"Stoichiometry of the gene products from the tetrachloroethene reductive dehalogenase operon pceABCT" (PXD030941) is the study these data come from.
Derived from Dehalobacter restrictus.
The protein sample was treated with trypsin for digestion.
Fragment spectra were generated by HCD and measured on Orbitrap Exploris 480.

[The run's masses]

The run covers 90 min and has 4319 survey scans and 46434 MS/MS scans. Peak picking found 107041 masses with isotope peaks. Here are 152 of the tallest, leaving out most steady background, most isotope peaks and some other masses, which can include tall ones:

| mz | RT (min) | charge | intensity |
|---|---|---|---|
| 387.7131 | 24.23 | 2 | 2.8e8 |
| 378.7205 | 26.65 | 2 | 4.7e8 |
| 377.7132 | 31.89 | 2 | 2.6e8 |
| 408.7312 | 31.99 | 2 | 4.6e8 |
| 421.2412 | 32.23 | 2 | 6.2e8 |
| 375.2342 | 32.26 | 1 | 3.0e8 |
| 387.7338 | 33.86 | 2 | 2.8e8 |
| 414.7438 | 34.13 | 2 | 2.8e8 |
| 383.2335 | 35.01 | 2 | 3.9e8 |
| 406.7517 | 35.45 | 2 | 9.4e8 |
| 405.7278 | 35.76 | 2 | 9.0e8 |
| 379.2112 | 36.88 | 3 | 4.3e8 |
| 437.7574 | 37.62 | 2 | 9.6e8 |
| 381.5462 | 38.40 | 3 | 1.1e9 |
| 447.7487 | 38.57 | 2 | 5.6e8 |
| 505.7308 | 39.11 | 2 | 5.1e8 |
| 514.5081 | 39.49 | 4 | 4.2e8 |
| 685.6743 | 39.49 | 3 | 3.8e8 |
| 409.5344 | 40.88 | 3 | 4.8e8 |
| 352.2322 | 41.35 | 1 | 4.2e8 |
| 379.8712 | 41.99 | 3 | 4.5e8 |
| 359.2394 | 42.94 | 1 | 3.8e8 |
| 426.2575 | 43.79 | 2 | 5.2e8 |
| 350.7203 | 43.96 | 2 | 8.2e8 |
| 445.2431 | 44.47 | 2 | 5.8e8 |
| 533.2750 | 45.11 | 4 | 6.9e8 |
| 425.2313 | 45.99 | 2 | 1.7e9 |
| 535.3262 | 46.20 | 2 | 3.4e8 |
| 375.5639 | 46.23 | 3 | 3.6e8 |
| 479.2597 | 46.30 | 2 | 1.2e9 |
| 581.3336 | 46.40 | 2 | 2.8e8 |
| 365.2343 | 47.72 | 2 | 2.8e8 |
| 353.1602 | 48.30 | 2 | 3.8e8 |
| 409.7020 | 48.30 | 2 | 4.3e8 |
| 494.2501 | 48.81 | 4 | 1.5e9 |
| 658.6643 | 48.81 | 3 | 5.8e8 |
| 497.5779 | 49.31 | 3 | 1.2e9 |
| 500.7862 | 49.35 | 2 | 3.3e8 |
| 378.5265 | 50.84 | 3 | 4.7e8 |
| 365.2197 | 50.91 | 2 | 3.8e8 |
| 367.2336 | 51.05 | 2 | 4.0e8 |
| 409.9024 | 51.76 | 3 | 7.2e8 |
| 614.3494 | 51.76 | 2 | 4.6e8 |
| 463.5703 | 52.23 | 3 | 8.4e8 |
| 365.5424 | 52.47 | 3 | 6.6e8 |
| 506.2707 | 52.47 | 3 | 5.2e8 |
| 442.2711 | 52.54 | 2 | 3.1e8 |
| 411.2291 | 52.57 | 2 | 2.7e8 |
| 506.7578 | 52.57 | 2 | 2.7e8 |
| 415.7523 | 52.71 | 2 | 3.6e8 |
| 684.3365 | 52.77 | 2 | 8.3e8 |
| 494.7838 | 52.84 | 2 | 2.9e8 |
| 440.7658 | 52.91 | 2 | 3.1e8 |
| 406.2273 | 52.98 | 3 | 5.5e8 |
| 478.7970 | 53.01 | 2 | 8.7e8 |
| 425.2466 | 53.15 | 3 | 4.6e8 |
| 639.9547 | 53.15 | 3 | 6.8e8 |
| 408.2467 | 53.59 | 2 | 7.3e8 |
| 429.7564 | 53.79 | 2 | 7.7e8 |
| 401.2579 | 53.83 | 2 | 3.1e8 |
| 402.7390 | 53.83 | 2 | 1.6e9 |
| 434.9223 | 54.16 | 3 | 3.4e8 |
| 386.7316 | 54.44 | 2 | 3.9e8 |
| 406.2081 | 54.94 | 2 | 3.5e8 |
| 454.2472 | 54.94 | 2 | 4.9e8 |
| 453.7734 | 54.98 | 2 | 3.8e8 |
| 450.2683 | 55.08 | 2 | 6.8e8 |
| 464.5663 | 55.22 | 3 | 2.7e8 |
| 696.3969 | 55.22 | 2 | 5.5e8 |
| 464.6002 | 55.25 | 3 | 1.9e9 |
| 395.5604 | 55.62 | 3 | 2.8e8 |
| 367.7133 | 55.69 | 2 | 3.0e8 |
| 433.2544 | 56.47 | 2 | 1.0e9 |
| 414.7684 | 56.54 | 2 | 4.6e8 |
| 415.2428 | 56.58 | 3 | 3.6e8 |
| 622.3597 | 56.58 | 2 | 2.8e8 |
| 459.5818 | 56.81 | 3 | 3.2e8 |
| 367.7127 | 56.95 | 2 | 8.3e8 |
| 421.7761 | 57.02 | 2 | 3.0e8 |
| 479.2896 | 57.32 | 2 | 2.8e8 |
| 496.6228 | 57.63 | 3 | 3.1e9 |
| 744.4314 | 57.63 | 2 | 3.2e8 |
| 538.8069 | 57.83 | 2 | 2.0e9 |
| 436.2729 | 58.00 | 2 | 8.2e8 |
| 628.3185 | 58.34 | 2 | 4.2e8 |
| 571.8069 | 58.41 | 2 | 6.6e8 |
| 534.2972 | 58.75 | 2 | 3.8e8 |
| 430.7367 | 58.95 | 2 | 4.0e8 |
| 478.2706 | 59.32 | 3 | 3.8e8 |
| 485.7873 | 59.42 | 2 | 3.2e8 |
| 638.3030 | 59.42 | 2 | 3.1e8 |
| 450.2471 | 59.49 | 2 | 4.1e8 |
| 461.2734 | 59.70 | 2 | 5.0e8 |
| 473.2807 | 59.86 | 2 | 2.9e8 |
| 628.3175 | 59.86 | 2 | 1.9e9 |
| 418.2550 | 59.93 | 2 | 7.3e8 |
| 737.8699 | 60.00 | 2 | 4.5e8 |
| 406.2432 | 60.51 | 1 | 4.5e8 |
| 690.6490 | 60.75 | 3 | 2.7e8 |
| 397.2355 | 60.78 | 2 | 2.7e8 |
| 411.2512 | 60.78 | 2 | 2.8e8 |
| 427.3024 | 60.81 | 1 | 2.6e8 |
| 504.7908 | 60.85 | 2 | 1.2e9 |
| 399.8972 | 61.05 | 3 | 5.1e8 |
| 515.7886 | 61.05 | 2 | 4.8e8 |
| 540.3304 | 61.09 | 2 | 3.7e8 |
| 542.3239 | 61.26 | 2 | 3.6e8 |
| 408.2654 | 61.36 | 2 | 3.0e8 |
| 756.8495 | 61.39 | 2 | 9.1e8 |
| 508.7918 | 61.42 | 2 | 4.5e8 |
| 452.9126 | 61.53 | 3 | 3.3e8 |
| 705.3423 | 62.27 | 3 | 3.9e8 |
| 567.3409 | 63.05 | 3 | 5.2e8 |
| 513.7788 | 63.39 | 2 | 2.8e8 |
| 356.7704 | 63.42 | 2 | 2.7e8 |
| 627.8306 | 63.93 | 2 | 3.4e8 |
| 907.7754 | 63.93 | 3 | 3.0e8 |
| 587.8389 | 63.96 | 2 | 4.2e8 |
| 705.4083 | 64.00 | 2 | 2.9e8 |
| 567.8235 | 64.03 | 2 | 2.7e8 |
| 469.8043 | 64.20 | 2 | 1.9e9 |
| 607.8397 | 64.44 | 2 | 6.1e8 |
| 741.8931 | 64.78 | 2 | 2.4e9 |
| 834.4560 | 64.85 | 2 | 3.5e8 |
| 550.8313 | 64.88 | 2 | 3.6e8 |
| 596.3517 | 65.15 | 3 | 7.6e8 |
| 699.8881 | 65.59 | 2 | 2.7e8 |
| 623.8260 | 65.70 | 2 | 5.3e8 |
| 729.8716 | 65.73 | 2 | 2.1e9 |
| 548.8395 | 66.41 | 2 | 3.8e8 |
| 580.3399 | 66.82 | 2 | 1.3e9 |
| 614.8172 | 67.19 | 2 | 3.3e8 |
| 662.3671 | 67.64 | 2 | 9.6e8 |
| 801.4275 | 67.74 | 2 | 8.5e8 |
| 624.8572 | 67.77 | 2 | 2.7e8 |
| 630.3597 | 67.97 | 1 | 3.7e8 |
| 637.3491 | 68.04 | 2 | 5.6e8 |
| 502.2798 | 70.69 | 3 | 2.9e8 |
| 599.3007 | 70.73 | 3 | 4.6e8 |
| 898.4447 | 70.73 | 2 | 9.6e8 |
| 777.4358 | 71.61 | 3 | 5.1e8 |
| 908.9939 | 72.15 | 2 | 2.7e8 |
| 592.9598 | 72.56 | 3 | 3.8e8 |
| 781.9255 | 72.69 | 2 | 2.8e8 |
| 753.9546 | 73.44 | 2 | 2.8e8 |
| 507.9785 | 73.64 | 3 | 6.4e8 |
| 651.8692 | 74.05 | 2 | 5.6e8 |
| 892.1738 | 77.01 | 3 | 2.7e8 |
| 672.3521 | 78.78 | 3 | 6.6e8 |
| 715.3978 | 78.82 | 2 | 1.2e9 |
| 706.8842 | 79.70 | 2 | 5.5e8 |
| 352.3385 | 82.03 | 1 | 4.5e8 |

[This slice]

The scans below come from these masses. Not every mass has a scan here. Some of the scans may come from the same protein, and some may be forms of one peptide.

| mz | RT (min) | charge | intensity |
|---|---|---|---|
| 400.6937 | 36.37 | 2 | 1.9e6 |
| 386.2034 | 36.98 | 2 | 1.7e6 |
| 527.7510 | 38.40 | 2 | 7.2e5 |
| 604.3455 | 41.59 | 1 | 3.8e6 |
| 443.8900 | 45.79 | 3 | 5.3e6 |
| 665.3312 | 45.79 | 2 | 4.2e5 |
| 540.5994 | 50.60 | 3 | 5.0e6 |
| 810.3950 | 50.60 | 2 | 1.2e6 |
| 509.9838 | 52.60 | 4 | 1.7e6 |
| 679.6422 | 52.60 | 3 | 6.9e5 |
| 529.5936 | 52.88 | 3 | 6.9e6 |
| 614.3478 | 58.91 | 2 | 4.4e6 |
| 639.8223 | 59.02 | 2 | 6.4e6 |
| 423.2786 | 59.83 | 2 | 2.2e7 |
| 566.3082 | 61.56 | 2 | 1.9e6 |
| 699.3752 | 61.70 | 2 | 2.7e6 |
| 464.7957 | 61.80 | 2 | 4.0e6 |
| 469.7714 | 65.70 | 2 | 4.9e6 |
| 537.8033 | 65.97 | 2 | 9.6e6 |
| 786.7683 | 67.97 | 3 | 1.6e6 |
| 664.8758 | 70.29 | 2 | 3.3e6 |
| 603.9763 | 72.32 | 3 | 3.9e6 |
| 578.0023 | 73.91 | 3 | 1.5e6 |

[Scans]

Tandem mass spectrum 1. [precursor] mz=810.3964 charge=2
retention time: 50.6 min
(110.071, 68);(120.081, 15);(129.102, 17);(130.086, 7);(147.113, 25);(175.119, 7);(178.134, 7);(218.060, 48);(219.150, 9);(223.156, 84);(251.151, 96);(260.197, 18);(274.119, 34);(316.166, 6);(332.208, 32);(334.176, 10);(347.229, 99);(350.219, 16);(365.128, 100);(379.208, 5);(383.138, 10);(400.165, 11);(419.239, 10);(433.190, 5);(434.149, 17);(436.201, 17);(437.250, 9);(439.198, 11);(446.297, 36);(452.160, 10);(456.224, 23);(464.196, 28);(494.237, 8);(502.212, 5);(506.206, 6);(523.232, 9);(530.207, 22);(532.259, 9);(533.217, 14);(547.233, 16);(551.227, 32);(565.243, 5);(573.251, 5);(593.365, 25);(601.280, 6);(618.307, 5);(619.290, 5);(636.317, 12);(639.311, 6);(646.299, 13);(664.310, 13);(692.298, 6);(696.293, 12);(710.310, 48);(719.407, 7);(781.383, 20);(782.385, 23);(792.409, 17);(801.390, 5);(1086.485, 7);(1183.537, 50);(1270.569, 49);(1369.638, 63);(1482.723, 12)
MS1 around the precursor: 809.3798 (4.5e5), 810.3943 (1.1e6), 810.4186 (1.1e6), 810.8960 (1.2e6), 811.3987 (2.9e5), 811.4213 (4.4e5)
Best hit: HLVSPGFNETEYAR (very strong)
Protein: Protein arginine kinase (GQ588_02570, A0A857DGI6)
Peak assignments: 110.071 -> imm(H); 120.081 -> imm(F); 175.119 -> y1; 223.156 -> a2; 251.151 -> b2; 332.208 -> b3-H2O; 350.219 -> b3; 419.239 -> b4-H2O; 433.190 -> y7-NH3^2; 437.250 -> b4; 639.311 -> y5; 801.390 -> p-H2O^2; 1086.485 -> y9; 1183.537 -> y10; 1270.569 -> y11; 1369.638 -> y12; 1482.723 -> y13

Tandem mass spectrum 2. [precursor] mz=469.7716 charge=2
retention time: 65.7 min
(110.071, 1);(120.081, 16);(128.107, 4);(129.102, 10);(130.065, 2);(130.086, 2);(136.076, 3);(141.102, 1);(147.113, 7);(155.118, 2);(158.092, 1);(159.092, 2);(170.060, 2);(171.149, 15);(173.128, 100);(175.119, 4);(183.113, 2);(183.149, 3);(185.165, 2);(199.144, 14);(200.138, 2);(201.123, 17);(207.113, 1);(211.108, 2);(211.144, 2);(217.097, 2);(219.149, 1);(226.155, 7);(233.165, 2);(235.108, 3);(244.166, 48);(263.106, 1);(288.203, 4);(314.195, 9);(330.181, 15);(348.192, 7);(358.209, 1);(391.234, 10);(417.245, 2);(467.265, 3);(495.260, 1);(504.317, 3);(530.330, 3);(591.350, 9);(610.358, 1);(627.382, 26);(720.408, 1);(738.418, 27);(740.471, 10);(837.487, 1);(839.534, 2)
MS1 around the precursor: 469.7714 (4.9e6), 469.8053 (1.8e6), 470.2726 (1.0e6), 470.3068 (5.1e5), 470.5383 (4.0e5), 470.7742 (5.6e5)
Best hit: TVFSLFPK (very strong)
Protein: ATP-binding cassette domain-containing protein (GQ588_01740, A0A857DG44)
Peak assignments: 120.081 -> imm(F); 129.102 -> y1-H2O; 130.086 -> y1-NH3; 147.113 -> y1; 173.128 -> a2; 183.113 -> b2-H2O; 201.123 -> b2; 207.113 -> int(FS-CO); 217.097 -> int(FS-H2O); 226.155 -> y2-H2O; 235.108 -> int(FS); 244.166 -> y2; 330.181 -> b3-H2O; 348.192 -> b3; 391.234 -> y3; 495.260 -> int(FSLF); 504.317 -> y4; 591.350 -> y5; 720.408 -> y6-H2O; 738.418 -> y6; 837.487 -> y7
Looks chimeric with: VVLPIELR, 2+, precursor 469.81. Ions: 175.119 -> y1; 199.144 -> b2; 288.203 -> y2; 417.245 -> y3; 530.330 -> y4; 627.382 -> y5; 740.471 -> y6; 839.534 -> y7

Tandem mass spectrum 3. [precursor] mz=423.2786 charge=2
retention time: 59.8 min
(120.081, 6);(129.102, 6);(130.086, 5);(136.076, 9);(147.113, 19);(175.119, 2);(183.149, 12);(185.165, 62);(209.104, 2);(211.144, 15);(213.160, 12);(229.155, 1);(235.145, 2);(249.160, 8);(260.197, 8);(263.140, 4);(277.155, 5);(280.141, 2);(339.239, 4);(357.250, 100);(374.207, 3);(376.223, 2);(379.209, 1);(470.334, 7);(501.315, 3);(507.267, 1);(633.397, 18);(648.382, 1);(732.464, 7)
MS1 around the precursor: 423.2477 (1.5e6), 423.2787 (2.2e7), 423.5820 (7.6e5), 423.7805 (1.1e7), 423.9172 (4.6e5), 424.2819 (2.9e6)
Best hit: LVYIPLK (very strong)
Protein: Protein arginine kinase (GQ588_02570, A0A857DGI6)
Peak assignments: 129.102 -> y1-H2O; 130.086 -> y1-NH3; 136.076 -> imm(Y); 147.113 -> y1; 183.149 -> int(IP-CO); 185.165 -> a2; 211.144 -> int(IP); 213.160 -> b2; 235.145 -> int(VY-CO); 249.160 -> int(YI-CO); 260.197 -> y2; 263.140 -> int(VY); 277.155 -> int(YI); 339.239 -> y3-H2O; 357.250 -> y3; 374.207 -> int(YIP); 376.223 -> b3; 470.334 -> y4; 633.397 -> y5; 732.464 -> y6

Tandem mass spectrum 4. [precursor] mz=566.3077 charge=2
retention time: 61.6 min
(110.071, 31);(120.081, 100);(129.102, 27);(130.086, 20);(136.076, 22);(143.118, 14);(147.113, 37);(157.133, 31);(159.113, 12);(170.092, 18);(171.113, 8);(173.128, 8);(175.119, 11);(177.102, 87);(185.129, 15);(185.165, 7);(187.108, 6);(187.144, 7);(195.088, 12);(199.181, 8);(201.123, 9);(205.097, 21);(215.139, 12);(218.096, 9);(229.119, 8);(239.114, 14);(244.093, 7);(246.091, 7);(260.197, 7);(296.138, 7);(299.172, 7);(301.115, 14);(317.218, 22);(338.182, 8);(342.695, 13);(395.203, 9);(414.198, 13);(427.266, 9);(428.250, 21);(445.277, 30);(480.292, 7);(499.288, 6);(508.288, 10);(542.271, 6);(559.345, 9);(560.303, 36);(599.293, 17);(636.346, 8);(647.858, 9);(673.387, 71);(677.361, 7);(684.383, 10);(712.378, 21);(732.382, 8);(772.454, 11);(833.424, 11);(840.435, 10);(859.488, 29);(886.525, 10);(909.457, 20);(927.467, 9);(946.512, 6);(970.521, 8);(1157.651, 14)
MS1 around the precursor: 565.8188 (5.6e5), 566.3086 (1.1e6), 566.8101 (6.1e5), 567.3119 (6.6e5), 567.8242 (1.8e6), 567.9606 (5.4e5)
Best hit: NMDLVIEAVK (strong)
Protein: ATP-binding cassette domain-containing protein (GQ588_01740, A0A857DG44)
Peak assignments: 129.102 -> y1-H2O; 130.086 -> y1-NH3; 147.113 -> y1; 218.096 -> a2; 246.091 -> b2; 317.218 -> y3; 428.250 -> y4-H2O; 559.345 -> y5; 886.525 -> y8
Looks chimeric with: GFVTHGIQSVLDQGIK, 3+, precursor 566.98. Ions: 205.097 -> b2; 260.197 -> y2; 445.277 -> y4; 542.271 -> b5; 560.303 -> y5; 599.293 -> b6; 673.387 -> y6; 712.378 -> b7; 772.454 -> y7; 840.435 -> b8; 859.488 -> y8; 927.467 -> b9; 1157.651 -> y11

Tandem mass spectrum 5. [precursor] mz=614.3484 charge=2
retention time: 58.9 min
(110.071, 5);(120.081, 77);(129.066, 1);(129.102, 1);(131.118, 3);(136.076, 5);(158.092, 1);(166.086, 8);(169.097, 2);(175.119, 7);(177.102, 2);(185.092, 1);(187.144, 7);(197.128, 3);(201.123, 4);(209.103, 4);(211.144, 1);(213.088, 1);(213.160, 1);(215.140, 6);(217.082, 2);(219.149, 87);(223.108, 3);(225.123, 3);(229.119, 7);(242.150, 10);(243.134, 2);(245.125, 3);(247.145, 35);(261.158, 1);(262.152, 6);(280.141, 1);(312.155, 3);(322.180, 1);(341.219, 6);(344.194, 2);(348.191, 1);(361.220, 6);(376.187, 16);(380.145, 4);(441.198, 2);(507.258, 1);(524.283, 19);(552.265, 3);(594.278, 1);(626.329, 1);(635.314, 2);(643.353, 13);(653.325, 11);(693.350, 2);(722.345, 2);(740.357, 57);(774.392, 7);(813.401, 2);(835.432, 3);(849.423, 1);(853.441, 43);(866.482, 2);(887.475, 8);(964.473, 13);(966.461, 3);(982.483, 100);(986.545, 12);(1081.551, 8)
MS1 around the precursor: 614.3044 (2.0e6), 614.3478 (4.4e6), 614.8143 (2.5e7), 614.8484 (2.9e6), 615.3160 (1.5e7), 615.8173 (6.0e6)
Best hit: IQVLMPGNSLR (moderate)
Protein: Protein arginine kinase (GQ588_02570, A0A857DGI6), if the peptide is right
Peak assignments: 158.092 -> y1-NH3; 175.119 -> y1; 225.123 -> b2-NH3; 242.150 -> b2; 322.180 -> y6^2; 341.219 -> b3; 626.329 -> y6-NH3; 643.353 -> y6; 774.392 -> y7; 887.475 -> y8; 986.545 -> y9
Looks chimeric with: FVELSEYVSR, 2+, precursor 614.81. Ions: 247.145 -> b2; 262.152 -> y2; 361.220 -> y3; 376.187 -> b3; 524.283 -> y4; 653.325 -> y5; 740.357 -> y6; 853.441 -> y7; 982.483 -> y8; 1081.551 -> y9

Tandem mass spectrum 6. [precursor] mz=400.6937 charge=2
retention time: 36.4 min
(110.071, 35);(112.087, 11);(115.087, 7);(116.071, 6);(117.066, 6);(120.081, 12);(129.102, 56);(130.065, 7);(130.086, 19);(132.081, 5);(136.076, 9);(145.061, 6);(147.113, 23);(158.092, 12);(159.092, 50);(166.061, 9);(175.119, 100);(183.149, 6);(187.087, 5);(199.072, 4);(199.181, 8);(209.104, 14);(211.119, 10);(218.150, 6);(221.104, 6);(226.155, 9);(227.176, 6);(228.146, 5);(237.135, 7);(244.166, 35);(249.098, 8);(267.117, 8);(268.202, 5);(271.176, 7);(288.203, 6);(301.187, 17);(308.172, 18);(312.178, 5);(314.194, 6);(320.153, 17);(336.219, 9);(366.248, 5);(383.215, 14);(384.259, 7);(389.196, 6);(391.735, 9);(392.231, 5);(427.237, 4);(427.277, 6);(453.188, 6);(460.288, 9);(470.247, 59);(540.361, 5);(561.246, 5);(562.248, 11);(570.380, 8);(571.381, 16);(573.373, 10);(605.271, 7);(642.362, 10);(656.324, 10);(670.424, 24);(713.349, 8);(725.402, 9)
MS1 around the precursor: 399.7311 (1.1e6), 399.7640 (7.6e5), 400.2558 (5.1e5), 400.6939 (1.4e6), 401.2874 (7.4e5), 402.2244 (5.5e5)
Best hit: no peptide assigned

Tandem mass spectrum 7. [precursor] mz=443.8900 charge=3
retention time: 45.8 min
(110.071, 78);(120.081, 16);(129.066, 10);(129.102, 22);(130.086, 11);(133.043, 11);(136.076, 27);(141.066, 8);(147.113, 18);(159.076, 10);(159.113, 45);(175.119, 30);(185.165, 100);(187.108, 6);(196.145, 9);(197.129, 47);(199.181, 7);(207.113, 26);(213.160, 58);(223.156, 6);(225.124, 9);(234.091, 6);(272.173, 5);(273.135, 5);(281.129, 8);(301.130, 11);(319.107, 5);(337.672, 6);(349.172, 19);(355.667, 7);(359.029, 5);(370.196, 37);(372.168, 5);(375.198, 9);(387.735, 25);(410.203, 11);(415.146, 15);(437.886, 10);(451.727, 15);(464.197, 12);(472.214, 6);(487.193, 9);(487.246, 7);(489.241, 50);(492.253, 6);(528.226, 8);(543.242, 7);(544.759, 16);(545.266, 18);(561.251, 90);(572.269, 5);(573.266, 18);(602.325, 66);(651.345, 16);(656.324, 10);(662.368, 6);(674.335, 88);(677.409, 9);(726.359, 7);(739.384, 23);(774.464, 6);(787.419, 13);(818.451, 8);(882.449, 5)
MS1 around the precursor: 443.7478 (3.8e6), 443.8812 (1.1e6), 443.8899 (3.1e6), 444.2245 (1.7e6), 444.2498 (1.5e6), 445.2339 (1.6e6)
Best hit: QLDAYHINAER (very strong)
Protein: Protein arginine kinase (GQ588_02570, A0A857DGI6)
Peak assignments: 110.071 -> imm(H); 136.076 -> imm(Y); 175.119 -> y1; 225.124 -> b2-NH3; 355.667 -> b6-H2O^2; 370.196 -> y6^2; 372.168 -> int(AYH); 375.198 -> y3; 410.203 -> b4-H2O; 437.886 -> p-H2O^3; 451.727 -> y7^2; 472.214 -> y4-NH3; 487.193 -> int(DAYH); 487.246 -> y8^2; 489.241 -> y4; 544.759 -> y9^2; 573.266 -> b5-H2O; 602.325 -> y5; 739.384 -> y6

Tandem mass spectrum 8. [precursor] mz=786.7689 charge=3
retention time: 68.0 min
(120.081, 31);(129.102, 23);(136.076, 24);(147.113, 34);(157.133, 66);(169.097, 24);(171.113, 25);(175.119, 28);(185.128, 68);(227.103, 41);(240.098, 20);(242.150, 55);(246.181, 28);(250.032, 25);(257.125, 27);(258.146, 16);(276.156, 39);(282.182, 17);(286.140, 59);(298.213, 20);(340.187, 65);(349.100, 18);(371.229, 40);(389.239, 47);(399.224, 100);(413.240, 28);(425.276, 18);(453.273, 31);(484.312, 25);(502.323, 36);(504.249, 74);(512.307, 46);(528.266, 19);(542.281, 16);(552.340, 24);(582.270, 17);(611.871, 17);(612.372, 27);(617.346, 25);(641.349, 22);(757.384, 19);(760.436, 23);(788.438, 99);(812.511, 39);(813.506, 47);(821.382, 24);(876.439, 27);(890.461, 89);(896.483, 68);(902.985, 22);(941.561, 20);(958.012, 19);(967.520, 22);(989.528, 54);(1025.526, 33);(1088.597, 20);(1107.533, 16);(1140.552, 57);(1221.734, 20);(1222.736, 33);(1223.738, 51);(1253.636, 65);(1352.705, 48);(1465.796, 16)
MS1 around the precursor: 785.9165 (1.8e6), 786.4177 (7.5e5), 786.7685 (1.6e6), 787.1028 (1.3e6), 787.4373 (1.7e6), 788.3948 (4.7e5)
Best hit: ALIQQPELIVLDEPTSHLDVK (very strong)
Protein: ATP-binding cassette domain-containing protein (GQ588_01740, A0A857DG44)
Peak assignments: 129.102 -> y1-H2O; 147.113 -> y1; 157.133 -> a2; 185.128 -> b2; 246.181 -> y2; 286.140 -> int(PTS); 298.213 -> b3; 340.187 -> int(PEL); 453.273 -> int(PELI); 552.340 -> int(PELIV); 896.483 -> y8; 902.985 -> y16^2; 958.012 -> y17-H2O^2; 1025.526 -> y9; 1140.552 -> y10; 1253.636 -> y11; 1352.705 -> y12; 1465.796 -> y13

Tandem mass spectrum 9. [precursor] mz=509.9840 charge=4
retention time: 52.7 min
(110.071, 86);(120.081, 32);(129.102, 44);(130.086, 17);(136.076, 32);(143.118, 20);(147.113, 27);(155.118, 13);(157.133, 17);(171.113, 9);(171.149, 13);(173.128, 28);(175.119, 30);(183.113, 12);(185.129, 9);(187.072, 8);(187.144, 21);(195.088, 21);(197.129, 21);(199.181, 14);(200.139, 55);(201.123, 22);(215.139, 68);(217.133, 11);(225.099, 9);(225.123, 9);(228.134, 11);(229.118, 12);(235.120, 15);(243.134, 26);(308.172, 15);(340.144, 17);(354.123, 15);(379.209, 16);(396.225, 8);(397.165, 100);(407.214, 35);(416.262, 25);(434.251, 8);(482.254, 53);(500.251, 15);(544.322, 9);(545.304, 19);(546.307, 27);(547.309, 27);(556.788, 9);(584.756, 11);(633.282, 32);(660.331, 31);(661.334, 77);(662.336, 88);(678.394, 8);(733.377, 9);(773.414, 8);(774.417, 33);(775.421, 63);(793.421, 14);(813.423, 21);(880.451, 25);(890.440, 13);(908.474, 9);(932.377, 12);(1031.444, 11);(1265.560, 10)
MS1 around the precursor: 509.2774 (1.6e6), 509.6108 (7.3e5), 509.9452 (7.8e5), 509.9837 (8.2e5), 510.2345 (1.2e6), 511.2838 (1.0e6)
Best hit: NIADNPFPHVMSHDDAEK (strong)
Protein: Protein arginine kinase (GQ588_02570, A0A857DGI6)
Peak assignments: 110.071 -> imm(H); 120.081 -> imm(F); 129.102 -> y1-H2O; 130.086 -> y1-NH3; 147.113 -> y1; 200.139 -> a2; 228.134 -> b2; 584.756 -> y10^2; 633.282 -> y11^2; 932.377 -> y8; 1031.444 -> y9; 1265.560 -> y11

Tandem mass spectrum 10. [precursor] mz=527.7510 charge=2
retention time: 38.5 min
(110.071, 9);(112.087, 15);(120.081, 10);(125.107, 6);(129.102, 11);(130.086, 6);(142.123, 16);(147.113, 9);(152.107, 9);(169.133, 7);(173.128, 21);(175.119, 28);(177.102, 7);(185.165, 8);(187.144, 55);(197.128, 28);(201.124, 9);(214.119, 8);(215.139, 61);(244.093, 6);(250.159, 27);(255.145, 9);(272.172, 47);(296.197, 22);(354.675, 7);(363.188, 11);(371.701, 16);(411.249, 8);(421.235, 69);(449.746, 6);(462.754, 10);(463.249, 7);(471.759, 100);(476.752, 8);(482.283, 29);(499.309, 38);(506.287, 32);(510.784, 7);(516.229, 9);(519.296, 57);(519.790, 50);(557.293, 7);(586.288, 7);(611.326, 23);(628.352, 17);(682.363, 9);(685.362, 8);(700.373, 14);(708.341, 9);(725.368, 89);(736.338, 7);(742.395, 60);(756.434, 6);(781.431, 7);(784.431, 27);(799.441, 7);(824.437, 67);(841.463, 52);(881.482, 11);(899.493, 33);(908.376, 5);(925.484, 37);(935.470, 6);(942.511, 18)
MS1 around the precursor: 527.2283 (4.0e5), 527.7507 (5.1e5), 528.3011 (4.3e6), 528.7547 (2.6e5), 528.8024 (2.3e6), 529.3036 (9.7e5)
Best hit: no confident match

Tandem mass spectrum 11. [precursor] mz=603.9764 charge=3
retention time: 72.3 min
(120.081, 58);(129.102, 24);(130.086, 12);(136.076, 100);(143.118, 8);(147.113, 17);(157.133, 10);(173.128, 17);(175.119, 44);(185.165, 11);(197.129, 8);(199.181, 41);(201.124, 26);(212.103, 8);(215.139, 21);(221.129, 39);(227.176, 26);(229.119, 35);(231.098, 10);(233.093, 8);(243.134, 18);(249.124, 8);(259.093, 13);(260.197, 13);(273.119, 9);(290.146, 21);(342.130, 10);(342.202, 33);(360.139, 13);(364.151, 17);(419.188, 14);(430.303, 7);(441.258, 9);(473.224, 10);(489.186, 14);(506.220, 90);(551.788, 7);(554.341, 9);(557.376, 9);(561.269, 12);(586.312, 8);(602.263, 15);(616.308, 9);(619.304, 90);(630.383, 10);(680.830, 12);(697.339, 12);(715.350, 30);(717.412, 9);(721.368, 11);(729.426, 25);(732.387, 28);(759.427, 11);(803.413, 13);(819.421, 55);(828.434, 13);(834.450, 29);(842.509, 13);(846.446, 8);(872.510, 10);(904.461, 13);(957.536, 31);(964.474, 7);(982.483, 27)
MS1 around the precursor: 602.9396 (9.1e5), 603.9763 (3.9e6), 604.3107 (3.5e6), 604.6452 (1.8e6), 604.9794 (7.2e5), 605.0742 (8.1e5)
Best hit: ILETEEIYSLLSEDR (very strong)
Protein: Protein arginine kinase (GQ588_02570, A0A857DGI6)
Peak assignments: 136.076 -> imm(Y); 173.128 -> int(SL-CO); 175.119 -> y1; 199.181 -> a2; 201.124 -> int(SL); 215.139 -> int(LE-CO); 227.176 -> b2; 231.098 -> int(ET); 243.134 -> int(LE); 259.093 -> int(EE); 273.119 -> y2-NH3; 290.146 -> y2; 342.130 -> int(ETE-H2O); 360.139 -> int(ETE); 419.188 -> y3; 473.224 -> int(LETE); 489.186 -> int(ETEE); 506.220 -> y4; 586.312 -> b5; 619.304 -> y5; 697.339 -> b6-H2O; 715.350 -> b6; 732.387 -> y6; 819.421 -> y7; 828.434 -> b7; 964.474 -> y8-H2O; 982.483 -> y8
Looks chimeric with: TFDIGDIIGVR, 2+, precursor 603.33. Ions: 249.124 -> b2; 364.151 -> b3; 557.376 -> y5; 729.426 -> y7; 842.509 -> y8; 957.536 -> y9

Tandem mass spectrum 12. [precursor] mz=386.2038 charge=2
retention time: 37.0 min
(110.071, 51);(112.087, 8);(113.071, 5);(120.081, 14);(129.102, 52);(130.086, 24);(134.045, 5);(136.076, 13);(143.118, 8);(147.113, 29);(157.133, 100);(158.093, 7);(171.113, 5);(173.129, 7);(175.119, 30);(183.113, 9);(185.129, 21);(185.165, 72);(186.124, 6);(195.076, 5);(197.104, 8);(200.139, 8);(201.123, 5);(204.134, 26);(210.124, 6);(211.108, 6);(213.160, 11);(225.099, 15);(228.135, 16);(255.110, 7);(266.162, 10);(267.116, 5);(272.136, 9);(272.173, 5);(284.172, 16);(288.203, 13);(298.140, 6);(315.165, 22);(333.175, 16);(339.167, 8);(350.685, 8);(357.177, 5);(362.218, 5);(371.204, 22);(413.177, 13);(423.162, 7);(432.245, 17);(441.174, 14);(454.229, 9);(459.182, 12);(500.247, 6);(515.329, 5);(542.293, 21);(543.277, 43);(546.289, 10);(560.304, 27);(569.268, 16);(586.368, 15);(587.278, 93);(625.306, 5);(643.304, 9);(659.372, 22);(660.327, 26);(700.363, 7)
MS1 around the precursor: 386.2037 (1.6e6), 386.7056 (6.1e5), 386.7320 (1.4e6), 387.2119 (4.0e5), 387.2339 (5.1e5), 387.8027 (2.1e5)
Best hit: ALSESHK (very strong)
Protein: Protein arginine kinase (GQ588_02570, A0A857DGI6)
Peak assignments: 110.071 -> imm(H); 129.102 -> y1-H2O; 130.086 -> y1-NH3; 147.113 -> y1; 157.133 -> a2; 185.129 -> b2; 266.162 -> y2-H2O; 284.172 -> y2; 350.685 -> y6^2; 371.204 -> y3; 441.174 -> int(SESH); 500.247 -> y4; 569.268 -> y5-H2O; 587.278 -> y5; 700.363 -> y6

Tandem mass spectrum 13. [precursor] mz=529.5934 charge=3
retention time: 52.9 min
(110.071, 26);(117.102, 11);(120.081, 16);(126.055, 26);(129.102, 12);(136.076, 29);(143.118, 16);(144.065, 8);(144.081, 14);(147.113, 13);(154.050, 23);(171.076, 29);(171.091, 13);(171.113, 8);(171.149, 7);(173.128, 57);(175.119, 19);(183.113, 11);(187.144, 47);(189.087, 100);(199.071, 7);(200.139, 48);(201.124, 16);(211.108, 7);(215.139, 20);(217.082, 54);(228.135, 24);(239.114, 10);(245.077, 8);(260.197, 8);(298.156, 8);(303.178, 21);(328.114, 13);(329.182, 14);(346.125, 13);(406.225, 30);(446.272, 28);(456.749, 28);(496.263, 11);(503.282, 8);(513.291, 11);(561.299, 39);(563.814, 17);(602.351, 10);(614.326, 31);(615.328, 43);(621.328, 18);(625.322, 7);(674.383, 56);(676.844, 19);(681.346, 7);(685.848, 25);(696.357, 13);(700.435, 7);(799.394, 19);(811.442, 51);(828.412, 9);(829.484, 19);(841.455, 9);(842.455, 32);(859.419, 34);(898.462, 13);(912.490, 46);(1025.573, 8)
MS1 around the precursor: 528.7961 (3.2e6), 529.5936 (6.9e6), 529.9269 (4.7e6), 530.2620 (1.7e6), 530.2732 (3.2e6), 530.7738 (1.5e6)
Best hit: SEEDTLTHLDAVTR (very strong)
Protein: Protein arginine kinase (GQ588_02570, A0A857DGI6)
Peak assignments: 110.071 -> imm(H); 143.118 -> int(AV-CO); 171.113 -> int(AV); 173.128 -> int(VT-CO); 175.119 -> y1; 183.113 -> int(VT-H2O); 187.144 -> int(TL-CO); 189.087 -> a2; 199.071 -> b2-H2O; 201.124 -> int(VT); 215.139 -> int(TL); 217.082 -> b2; 239.114 -> int(TH); 245.077 -> int(ED); 328.114 -> b3-H2O; 329.182 -> y6-NH3^2; 346.125 -> b3; 406.225 -> y7^2; 446.272 -> y4; 456.749 -> y8^2; 513.291 -> y9^2; 561.299 -> y5; 563.814 -> y10^2; 621.328 -> y11^2; 674.383 -> y6; 676.844 -> y12-H2O^2; 685.848 -> y12^2; 811.442 -> y7; 912.490 -> y8; 1025.573 -> y9

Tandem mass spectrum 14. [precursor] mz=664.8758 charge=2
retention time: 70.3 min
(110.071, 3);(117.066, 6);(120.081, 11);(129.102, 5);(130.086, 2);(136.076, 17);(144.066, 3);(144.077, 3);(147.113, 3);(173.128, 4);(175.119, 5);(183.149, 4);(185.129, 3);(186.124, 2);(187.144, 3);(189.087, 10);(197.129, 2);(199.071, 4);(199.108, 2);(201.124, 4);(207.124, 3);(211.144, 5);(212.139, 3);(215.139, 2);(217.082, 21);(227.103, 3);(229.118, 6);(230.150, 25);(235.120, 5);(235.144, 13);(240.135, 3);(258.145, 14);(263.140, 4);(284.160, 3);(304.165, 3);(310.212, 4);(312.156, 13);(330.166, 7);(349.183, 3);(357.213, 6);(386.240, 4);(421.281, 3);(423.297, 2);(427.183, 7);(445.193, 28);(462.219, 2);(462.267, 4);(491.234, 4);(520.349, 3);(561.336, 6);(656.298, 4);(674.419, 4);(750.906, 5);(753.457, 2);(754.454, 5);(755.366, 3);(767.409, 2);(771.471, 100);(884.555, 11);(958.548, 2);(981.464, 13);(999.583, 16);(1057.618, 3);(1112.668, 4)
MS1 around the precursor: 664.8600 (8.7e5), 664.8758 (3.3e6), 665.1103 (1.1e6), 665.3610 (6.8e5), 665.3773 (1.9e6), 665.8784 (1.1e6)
Best hit: DTLDIPIVLSSR (very strong)
Protein: Protein arginine kinase (GQ588_02570, A0A857DGI6)
Peak assignments: 173.128 -> int(LS-CO); 175.119 -> y1; 183.149 -> int(IP-CO); 187.144 -> int(TL-CO); 189.087 -> a2; 197.129 -> int(TL-H2O); 199.071 -> b2-H2O; 201.124 -> int(LS); 211.144 -> int(IP); 215.139 -> int(TL); 217.082 -> b2; 229.118 -> int(LD); 310.212 -> int(PIV); 312.156 -> b3-H2O; 330.166 -> b3; 349.183 -> y3; 386.240 -> y7^2; 423.297 -> int(IPIV); 427.183 -> b4-H2O; 445.193 -> b4; 462.267 -> y4; 561.336 -> y5; 674.419 -> y6; 753.457 -> y7-H2O; 771.471 -> y7; 884.555 -> y8; 999.583 -> y9; 1112.668 -> y10

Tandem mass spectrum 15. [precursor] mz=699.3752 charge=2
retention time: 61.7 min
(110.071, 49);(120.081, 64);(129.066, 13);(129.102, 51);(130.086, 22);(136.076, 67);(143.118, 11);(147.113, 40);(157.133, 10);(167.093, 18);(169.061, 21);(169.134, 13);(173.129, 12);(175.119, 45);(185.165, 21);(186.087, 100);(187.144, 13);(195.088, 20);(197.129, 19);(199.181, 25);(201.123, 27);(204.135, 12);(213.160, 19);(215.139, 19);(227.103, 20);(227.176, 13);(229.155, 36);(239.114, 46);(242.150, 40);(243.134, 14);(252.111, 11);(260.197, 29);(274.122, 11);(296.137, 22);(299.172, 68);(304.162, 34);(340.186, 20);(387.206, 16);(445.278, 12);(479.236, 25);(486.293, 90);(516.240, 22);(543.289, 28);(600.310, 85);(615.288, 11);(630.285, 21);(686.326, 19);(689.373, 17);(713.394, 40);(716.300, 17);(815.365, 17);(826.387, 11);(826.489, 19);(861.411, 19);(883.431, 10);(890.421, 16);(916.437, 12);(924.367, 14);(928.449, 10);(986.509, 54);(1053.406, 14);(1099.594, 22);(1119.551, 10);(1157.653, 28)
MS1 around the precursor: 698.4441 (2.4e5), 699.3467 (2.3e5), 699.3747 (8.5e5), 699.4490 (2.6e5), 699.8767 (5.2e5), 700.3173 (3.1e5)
Best hit: GQLIC[Carbamidomethyl]LLGPNGAGK (strong)
Protein: ATP-binding cassette domain-containing protein (GQ588_01740, A0A857DG44)
Peak assignments: 129.102 -> y1-H2O; 130.086 -> y1-NH3; 147.113 -> y1; 169.061 -> b2-NH3; 186.087 -> b2; 204.135 -> y2; 299.172 -> b3; 387.206 -> int(LIC[Carbamidomethyl]); 543.289 -> y6; 600.310 -> y7; 713.394 -> y8; 986.509 -> y10; 1099.594 -> y11

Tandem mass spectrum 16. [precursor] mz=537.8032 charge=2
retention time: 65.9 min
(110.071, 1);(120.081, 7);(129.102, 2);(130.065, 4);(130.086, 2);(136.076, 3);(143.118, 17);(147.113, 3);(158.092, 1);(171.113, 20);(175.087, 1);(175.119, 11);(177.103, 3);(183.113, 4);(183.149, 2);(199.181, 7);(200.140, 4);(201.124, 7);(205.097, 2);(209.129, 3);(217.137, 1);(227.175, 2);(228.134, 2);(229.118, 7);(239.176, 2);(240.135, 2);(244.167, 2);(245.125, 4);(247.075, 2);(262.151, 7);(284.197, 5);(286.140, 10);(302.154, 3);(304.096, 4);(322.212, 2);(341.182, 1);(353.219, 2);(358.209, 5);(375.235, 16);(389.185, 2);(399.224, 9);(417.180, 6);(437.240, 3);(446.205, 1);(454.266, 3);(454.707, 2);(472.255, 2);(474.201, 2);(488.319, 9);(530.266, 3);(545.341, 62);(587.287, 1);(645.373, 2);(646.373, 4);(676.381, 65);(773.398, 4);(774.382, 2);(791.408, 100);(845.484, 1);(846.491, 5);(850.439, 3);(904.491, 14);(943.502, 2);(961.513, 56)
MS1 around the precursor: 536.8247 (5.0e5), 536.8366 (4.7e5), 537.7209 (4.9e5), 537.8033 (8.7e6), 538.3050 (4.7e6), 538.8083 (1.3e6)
Best hit: LGIDMGILSR (very strong)
Protein: Protein arginine kinase (GQ588_02570, A0A857DGI6)
Peak assignments: 143.118 -> a2; 158.092 -> y1-NH3; 171.113 -> b2; 175.119 -> y1; 183.113 -> int(LS-H2O); 199.181 -> int(IL-CO); 201.124 -> int(LS); 227.175 -> int(IL); 229.118 -> int(ID); 245.125 -> y2-NH3; 247.075 -> int(DM); 262.151 -> y2; 284.197 -> b3; 286.140 -> int(GID); 302.154 -> int(MGI); 304.096 -> int(DMG); 358.209 -> y3-NH3; 375.235 -> y3; 399.224 -> b4; 417.180 -> int(GIDM); 472.255 -> y9-H2O^2; 488.319 -> y4; 530.266 -> b5; 545.341 -> y5; 587.287 -> b6; 676.381 -> y6; 773.398 -> y7-H2O; 774.382 -> y7-NH3; 791.408 -> y7; 904.491 -> y8; 943.502 -> y9-H2O; 961.513 -> y9

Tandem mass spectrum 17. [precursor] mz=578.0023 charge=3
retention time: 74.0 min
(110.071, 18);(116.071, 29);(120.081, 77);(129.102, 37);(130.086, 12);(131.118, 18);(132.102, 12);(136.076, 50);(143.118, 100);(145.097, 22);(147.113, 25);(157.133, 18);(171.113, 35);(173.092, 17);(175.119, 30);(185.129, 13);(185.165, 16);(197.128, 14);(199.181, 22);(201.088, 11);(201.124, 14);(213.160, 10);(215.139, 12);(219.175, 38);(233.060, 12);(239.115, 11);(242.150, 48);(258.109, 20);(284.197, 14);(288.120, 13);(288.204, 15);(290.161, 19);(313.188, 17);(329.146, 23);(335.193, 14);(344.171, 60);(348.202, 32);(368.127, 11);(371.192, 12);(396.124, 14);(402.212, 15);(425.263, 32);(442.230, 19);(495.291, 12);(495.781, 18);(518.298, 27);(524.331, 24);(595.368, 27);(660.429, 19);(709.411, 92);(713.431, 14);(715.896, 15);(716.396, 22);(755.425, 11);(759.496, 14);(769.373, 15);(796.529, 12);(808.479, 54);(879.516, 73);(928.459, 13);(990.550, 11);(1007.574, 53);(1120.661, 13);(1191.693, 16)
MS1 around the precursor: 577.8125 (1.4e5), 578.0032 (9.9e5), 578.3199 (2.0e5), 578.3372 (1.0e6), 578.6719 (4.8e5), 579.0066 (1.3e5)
Best hit: GIIQEALQAVNAVHLR (very strong)
Protein: ATP-binding cassette domain-containing protein (GQ588_01740, A0A857DG44)
Peak assignments: 110.071 -> imm(H); 143.118 -> a2; 157.133 -> int(AL-CO); 171.113 -> b2; 173.092 -> int(EA-CO); 175.119 -> y1; 185.129 -> int(AL); 201.088 -> int(EA); 242.150 -> int(IQ); 258.109 -> int(QE); 284.197 -> b3; 288.204 -> y2; 313.188 -> int(ALQ); 329.146 -> int(QEA); 371.192 -> int(IQE); 425.263 -> y3; 442.230 -> int(IQEA); 495.781 -> y9-NH3^2; 524.331 -> y4; 595.368 -> y5; 709.411 -> y6; 715.896 -> y13-H2O^2; 716.396 -> y13-NH3^2; 808.479 -> y7; 879.516 -> y8; 990.550 -> y9-NH3; 1007.574 -> y9; 1120.661 -> y10; 1191.693 -> y11

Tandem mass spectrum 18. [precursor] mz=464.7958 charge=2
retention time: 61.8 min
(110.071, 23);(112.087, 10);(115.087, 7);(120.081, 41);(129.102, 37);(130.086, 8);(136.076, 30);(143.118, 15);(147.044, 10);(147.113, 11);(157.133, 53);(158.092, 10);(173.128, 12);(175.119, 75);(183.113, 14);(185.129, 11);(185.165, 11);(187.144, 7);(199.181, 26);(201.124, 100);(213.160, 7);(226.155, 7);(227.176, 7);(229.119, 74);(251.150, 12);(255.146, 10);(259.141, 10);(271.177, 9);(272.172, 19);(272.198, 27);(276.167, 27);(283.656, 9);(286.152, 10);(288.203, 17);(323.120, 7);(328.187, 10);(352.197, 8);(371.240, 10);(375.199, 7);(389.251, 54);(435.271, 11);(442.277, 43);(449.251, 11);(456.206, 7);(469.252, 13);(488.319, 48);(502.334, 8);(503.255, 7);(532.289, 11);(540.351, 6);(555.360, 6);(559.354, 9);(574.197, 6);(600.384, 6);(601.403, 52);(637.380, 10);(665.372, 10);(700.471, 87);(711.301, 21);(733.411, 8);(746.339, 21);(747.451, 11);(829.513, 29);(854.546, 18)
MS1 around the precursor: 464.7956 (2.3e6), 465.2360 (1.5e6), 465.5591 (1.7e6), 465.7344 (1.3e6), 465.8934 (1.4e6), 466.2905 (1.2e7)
Best hit: VEVISILR (very strong)
Protein: ATP-binding cassette domain-containing protein (GQ588_01740, A0A857DG44)
Peak assignments: 112.087 -> imm(R-NH3); 158.092 -> y1-NH3; 175.119 -> y1; 201.124 -> a2; 229.119 -> b2; 271.177 -> y2-NH3; 288.203 -> y2; 328.187 -> b3; 488.319 -> y4; 601.403 -> y5; 700.471 -> y6; 829.513 -> y7

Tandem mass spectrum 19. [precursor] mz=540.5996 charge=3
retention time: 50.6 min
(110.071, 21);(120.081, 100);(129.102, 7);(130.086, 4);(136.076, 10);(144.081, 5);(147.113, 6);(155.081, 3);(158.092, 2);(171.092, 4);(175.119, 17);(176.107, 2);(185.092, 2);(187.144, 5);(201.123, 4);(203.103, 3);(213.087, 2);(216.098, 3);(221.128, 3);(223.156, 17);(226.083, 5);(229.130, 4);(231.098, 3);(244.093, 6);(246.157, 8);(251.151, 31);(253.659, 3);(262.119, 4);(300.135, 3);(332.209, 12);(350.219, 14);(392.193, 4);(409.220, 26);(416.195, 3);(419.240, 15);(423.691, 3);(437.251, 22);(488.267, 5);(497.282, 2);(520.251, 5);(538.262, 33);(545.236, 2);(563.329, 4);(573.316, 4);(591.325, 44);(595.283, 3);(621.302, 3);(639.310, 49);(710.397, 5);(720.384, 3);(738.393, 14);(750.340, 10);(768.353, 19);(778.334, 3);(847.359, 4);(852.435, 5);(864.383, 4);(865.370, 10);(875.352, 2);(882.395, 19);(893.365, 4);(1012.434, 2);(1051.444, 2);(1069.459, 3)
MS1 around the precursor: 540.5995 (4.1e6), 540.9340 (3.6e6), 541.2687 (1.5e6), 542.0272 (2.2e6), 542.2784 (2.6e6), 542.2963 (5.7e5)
The same neutral mass as scan 1, in a different charge state and at about the same time. The peaks in common include that scan's b2, b3, b4, y1 and y5.
Best hit: HLVSPGFNETEYAR (very strong)
Protein: Protein arginine kinase (GQ588_02570, A0A857DGI6)
Peak assignments: 110.071 -> imm(H); 120.081 -> imm(F); 136.076 -> imm(Y); 155.081 -> int(PG); 158.092 -> y1-NH3; 175.119 -> y1; 185.092 -> int(SP); 203.103 -> int(ET-CO); 213.087 -> int(ET-H2O); 216.098 -> int(NE-CO); 223.156 -> a2; 226.083 -> int(NE-H2O); 229.130 -> y2-NH3; 231.098 -> int(ET); 244.093 -> int(NE); 246.157 -> y2; 251.151 -> b2; 262.119 -> int(FN); 332.209 -> b3-H2O; 350.219 -> b3; 392.193 -> y3-NH3; 409.220 -> y3; 416.195 -> int(PGFN); 419.240 -> b4-H2O; 437.251 -> b4; 520.251 -> y4-H2O; 538.262 -> y4; 545.236 -> int(PGFNE); 563.329 -> a6; 573.316 -> b6-H2O; 591.325 -> b6; 621.302 -> y5-H2O; 639.310 -> y5; 710.397 -> a7; 720.384 -> b7-H2O; 738.393 -> b7; 750.340 -> y6-H2O; 768.353 -> y6; 852.435 -> b8; 864.383 -> y7-H2O; 865.370 -> y7-NH3; 882.395 -> y7; 1012.434 -> y8-NH3; 1069.459 -> y9-NH3

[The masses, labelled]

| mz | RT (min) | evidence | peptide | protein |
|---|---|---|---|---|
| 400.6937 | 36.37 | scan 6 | unlabelled | - |
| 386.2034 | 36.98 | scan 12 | ALSESHK | Protein arginine kinase (A0A857DGI6) |
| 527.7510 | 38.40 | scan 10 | unlabelled | - |
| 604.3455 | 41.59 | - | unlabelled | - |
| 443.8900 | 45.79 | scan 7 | QLDAYHINAER | Protein arginine kinase (A0A857DGI6) |
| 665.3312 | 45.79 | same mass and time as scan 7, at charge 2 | QLDAYHINAER | Protein arginine kinase (A0A857DGI6) |
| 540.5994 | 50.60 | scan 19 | HLVSPGFNETEYAR | Protein arginine kinase (A0A857DGI6) |
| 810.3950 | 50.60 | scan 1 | HLVSPGFNETEYAR | Protein arginine kinase (A0A857DGI6) |
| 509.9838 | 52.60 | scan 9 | NIADNPFPHVMSHDDAEK | Protein arginine kinase (A0A857DGI6) |
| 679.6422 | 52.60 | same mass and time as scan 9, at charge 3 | NIADNPFPHVMSHDDAEK | Protein arginine kinase (A0A857DGI6) |
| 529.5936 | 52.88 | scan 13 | SEEDTLTHLDAVTR | Protein arginine kinase (A0A857DGI6) |
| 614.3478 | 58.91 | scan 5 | IQVLMPGNSLR (uncertain) | Protein arginine kinase (A0A857DGI6), if the peptide is right |
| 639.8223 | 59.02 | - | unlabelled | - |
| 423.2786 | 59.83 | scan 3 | LVYIPLK | Protein arginine kinase (A0A857DGI6) |
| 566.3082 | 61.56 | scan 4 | NMDLVIEAVK | ATP-binding cassette domain-containing protein (A0A857DG44) |
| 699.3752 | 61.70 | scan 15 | GQLIC[Carbamidomethyl]LLGPNGAGK | ATP-binding cassette domain-containing protein (A0A857DG44) |
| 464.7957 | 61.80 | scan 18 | VEVISILR | ATP-binding cassette domain-containing protein (A0A857DG44) |
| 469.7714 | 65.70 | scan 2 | TVFSLFPK | ATP-binding cassette domain-containing protein (A0A857DG44) |
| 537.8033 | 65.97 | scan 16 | LGIDMGILSR | Protein arginine kinase (A0A857DGI6) |
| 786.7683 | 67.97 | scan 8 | ALIQQPELIVLDEPTSHLDVK | ATP-binding cassette domain-containing protein (A0A857DG44) |
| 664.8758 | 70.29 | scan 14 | DTLDIPIVLSSR | Protein arginine kinase (A0A857DGI6) |
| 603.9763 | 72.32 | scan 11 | ILETEEIYSLLSEDR | Protein arginine kinase (A0A857DGI6) |
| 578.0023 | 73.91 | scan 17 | GIIQEALQAVNAVHLR | ATP-binding cassette domain-containing protein (A0A857DG44) |

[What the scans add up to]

- Scans 1, 3, 7, 9, 11, 12, 13, 14, 16 and 19: 9 peptides of Protein arginine kinase (GQ588_02570, A0A857DGI6). These scans cover residues 16-27, 33-50, 69-75, 89-102, 105-111, 230-243, 280-304 and 328-338 of its 355 residues. Scan 5 may belong here too.
- Scans 2, 4, 8, 15, 17 and 18: 6 peptides of ATP-binding cassette domain-containing protein (GQ588_01740, A0A857DG44). These scans cover residues 30-43, 119-134, 154-174, 177-184, 348-357 and 361-368 of its 404 residues.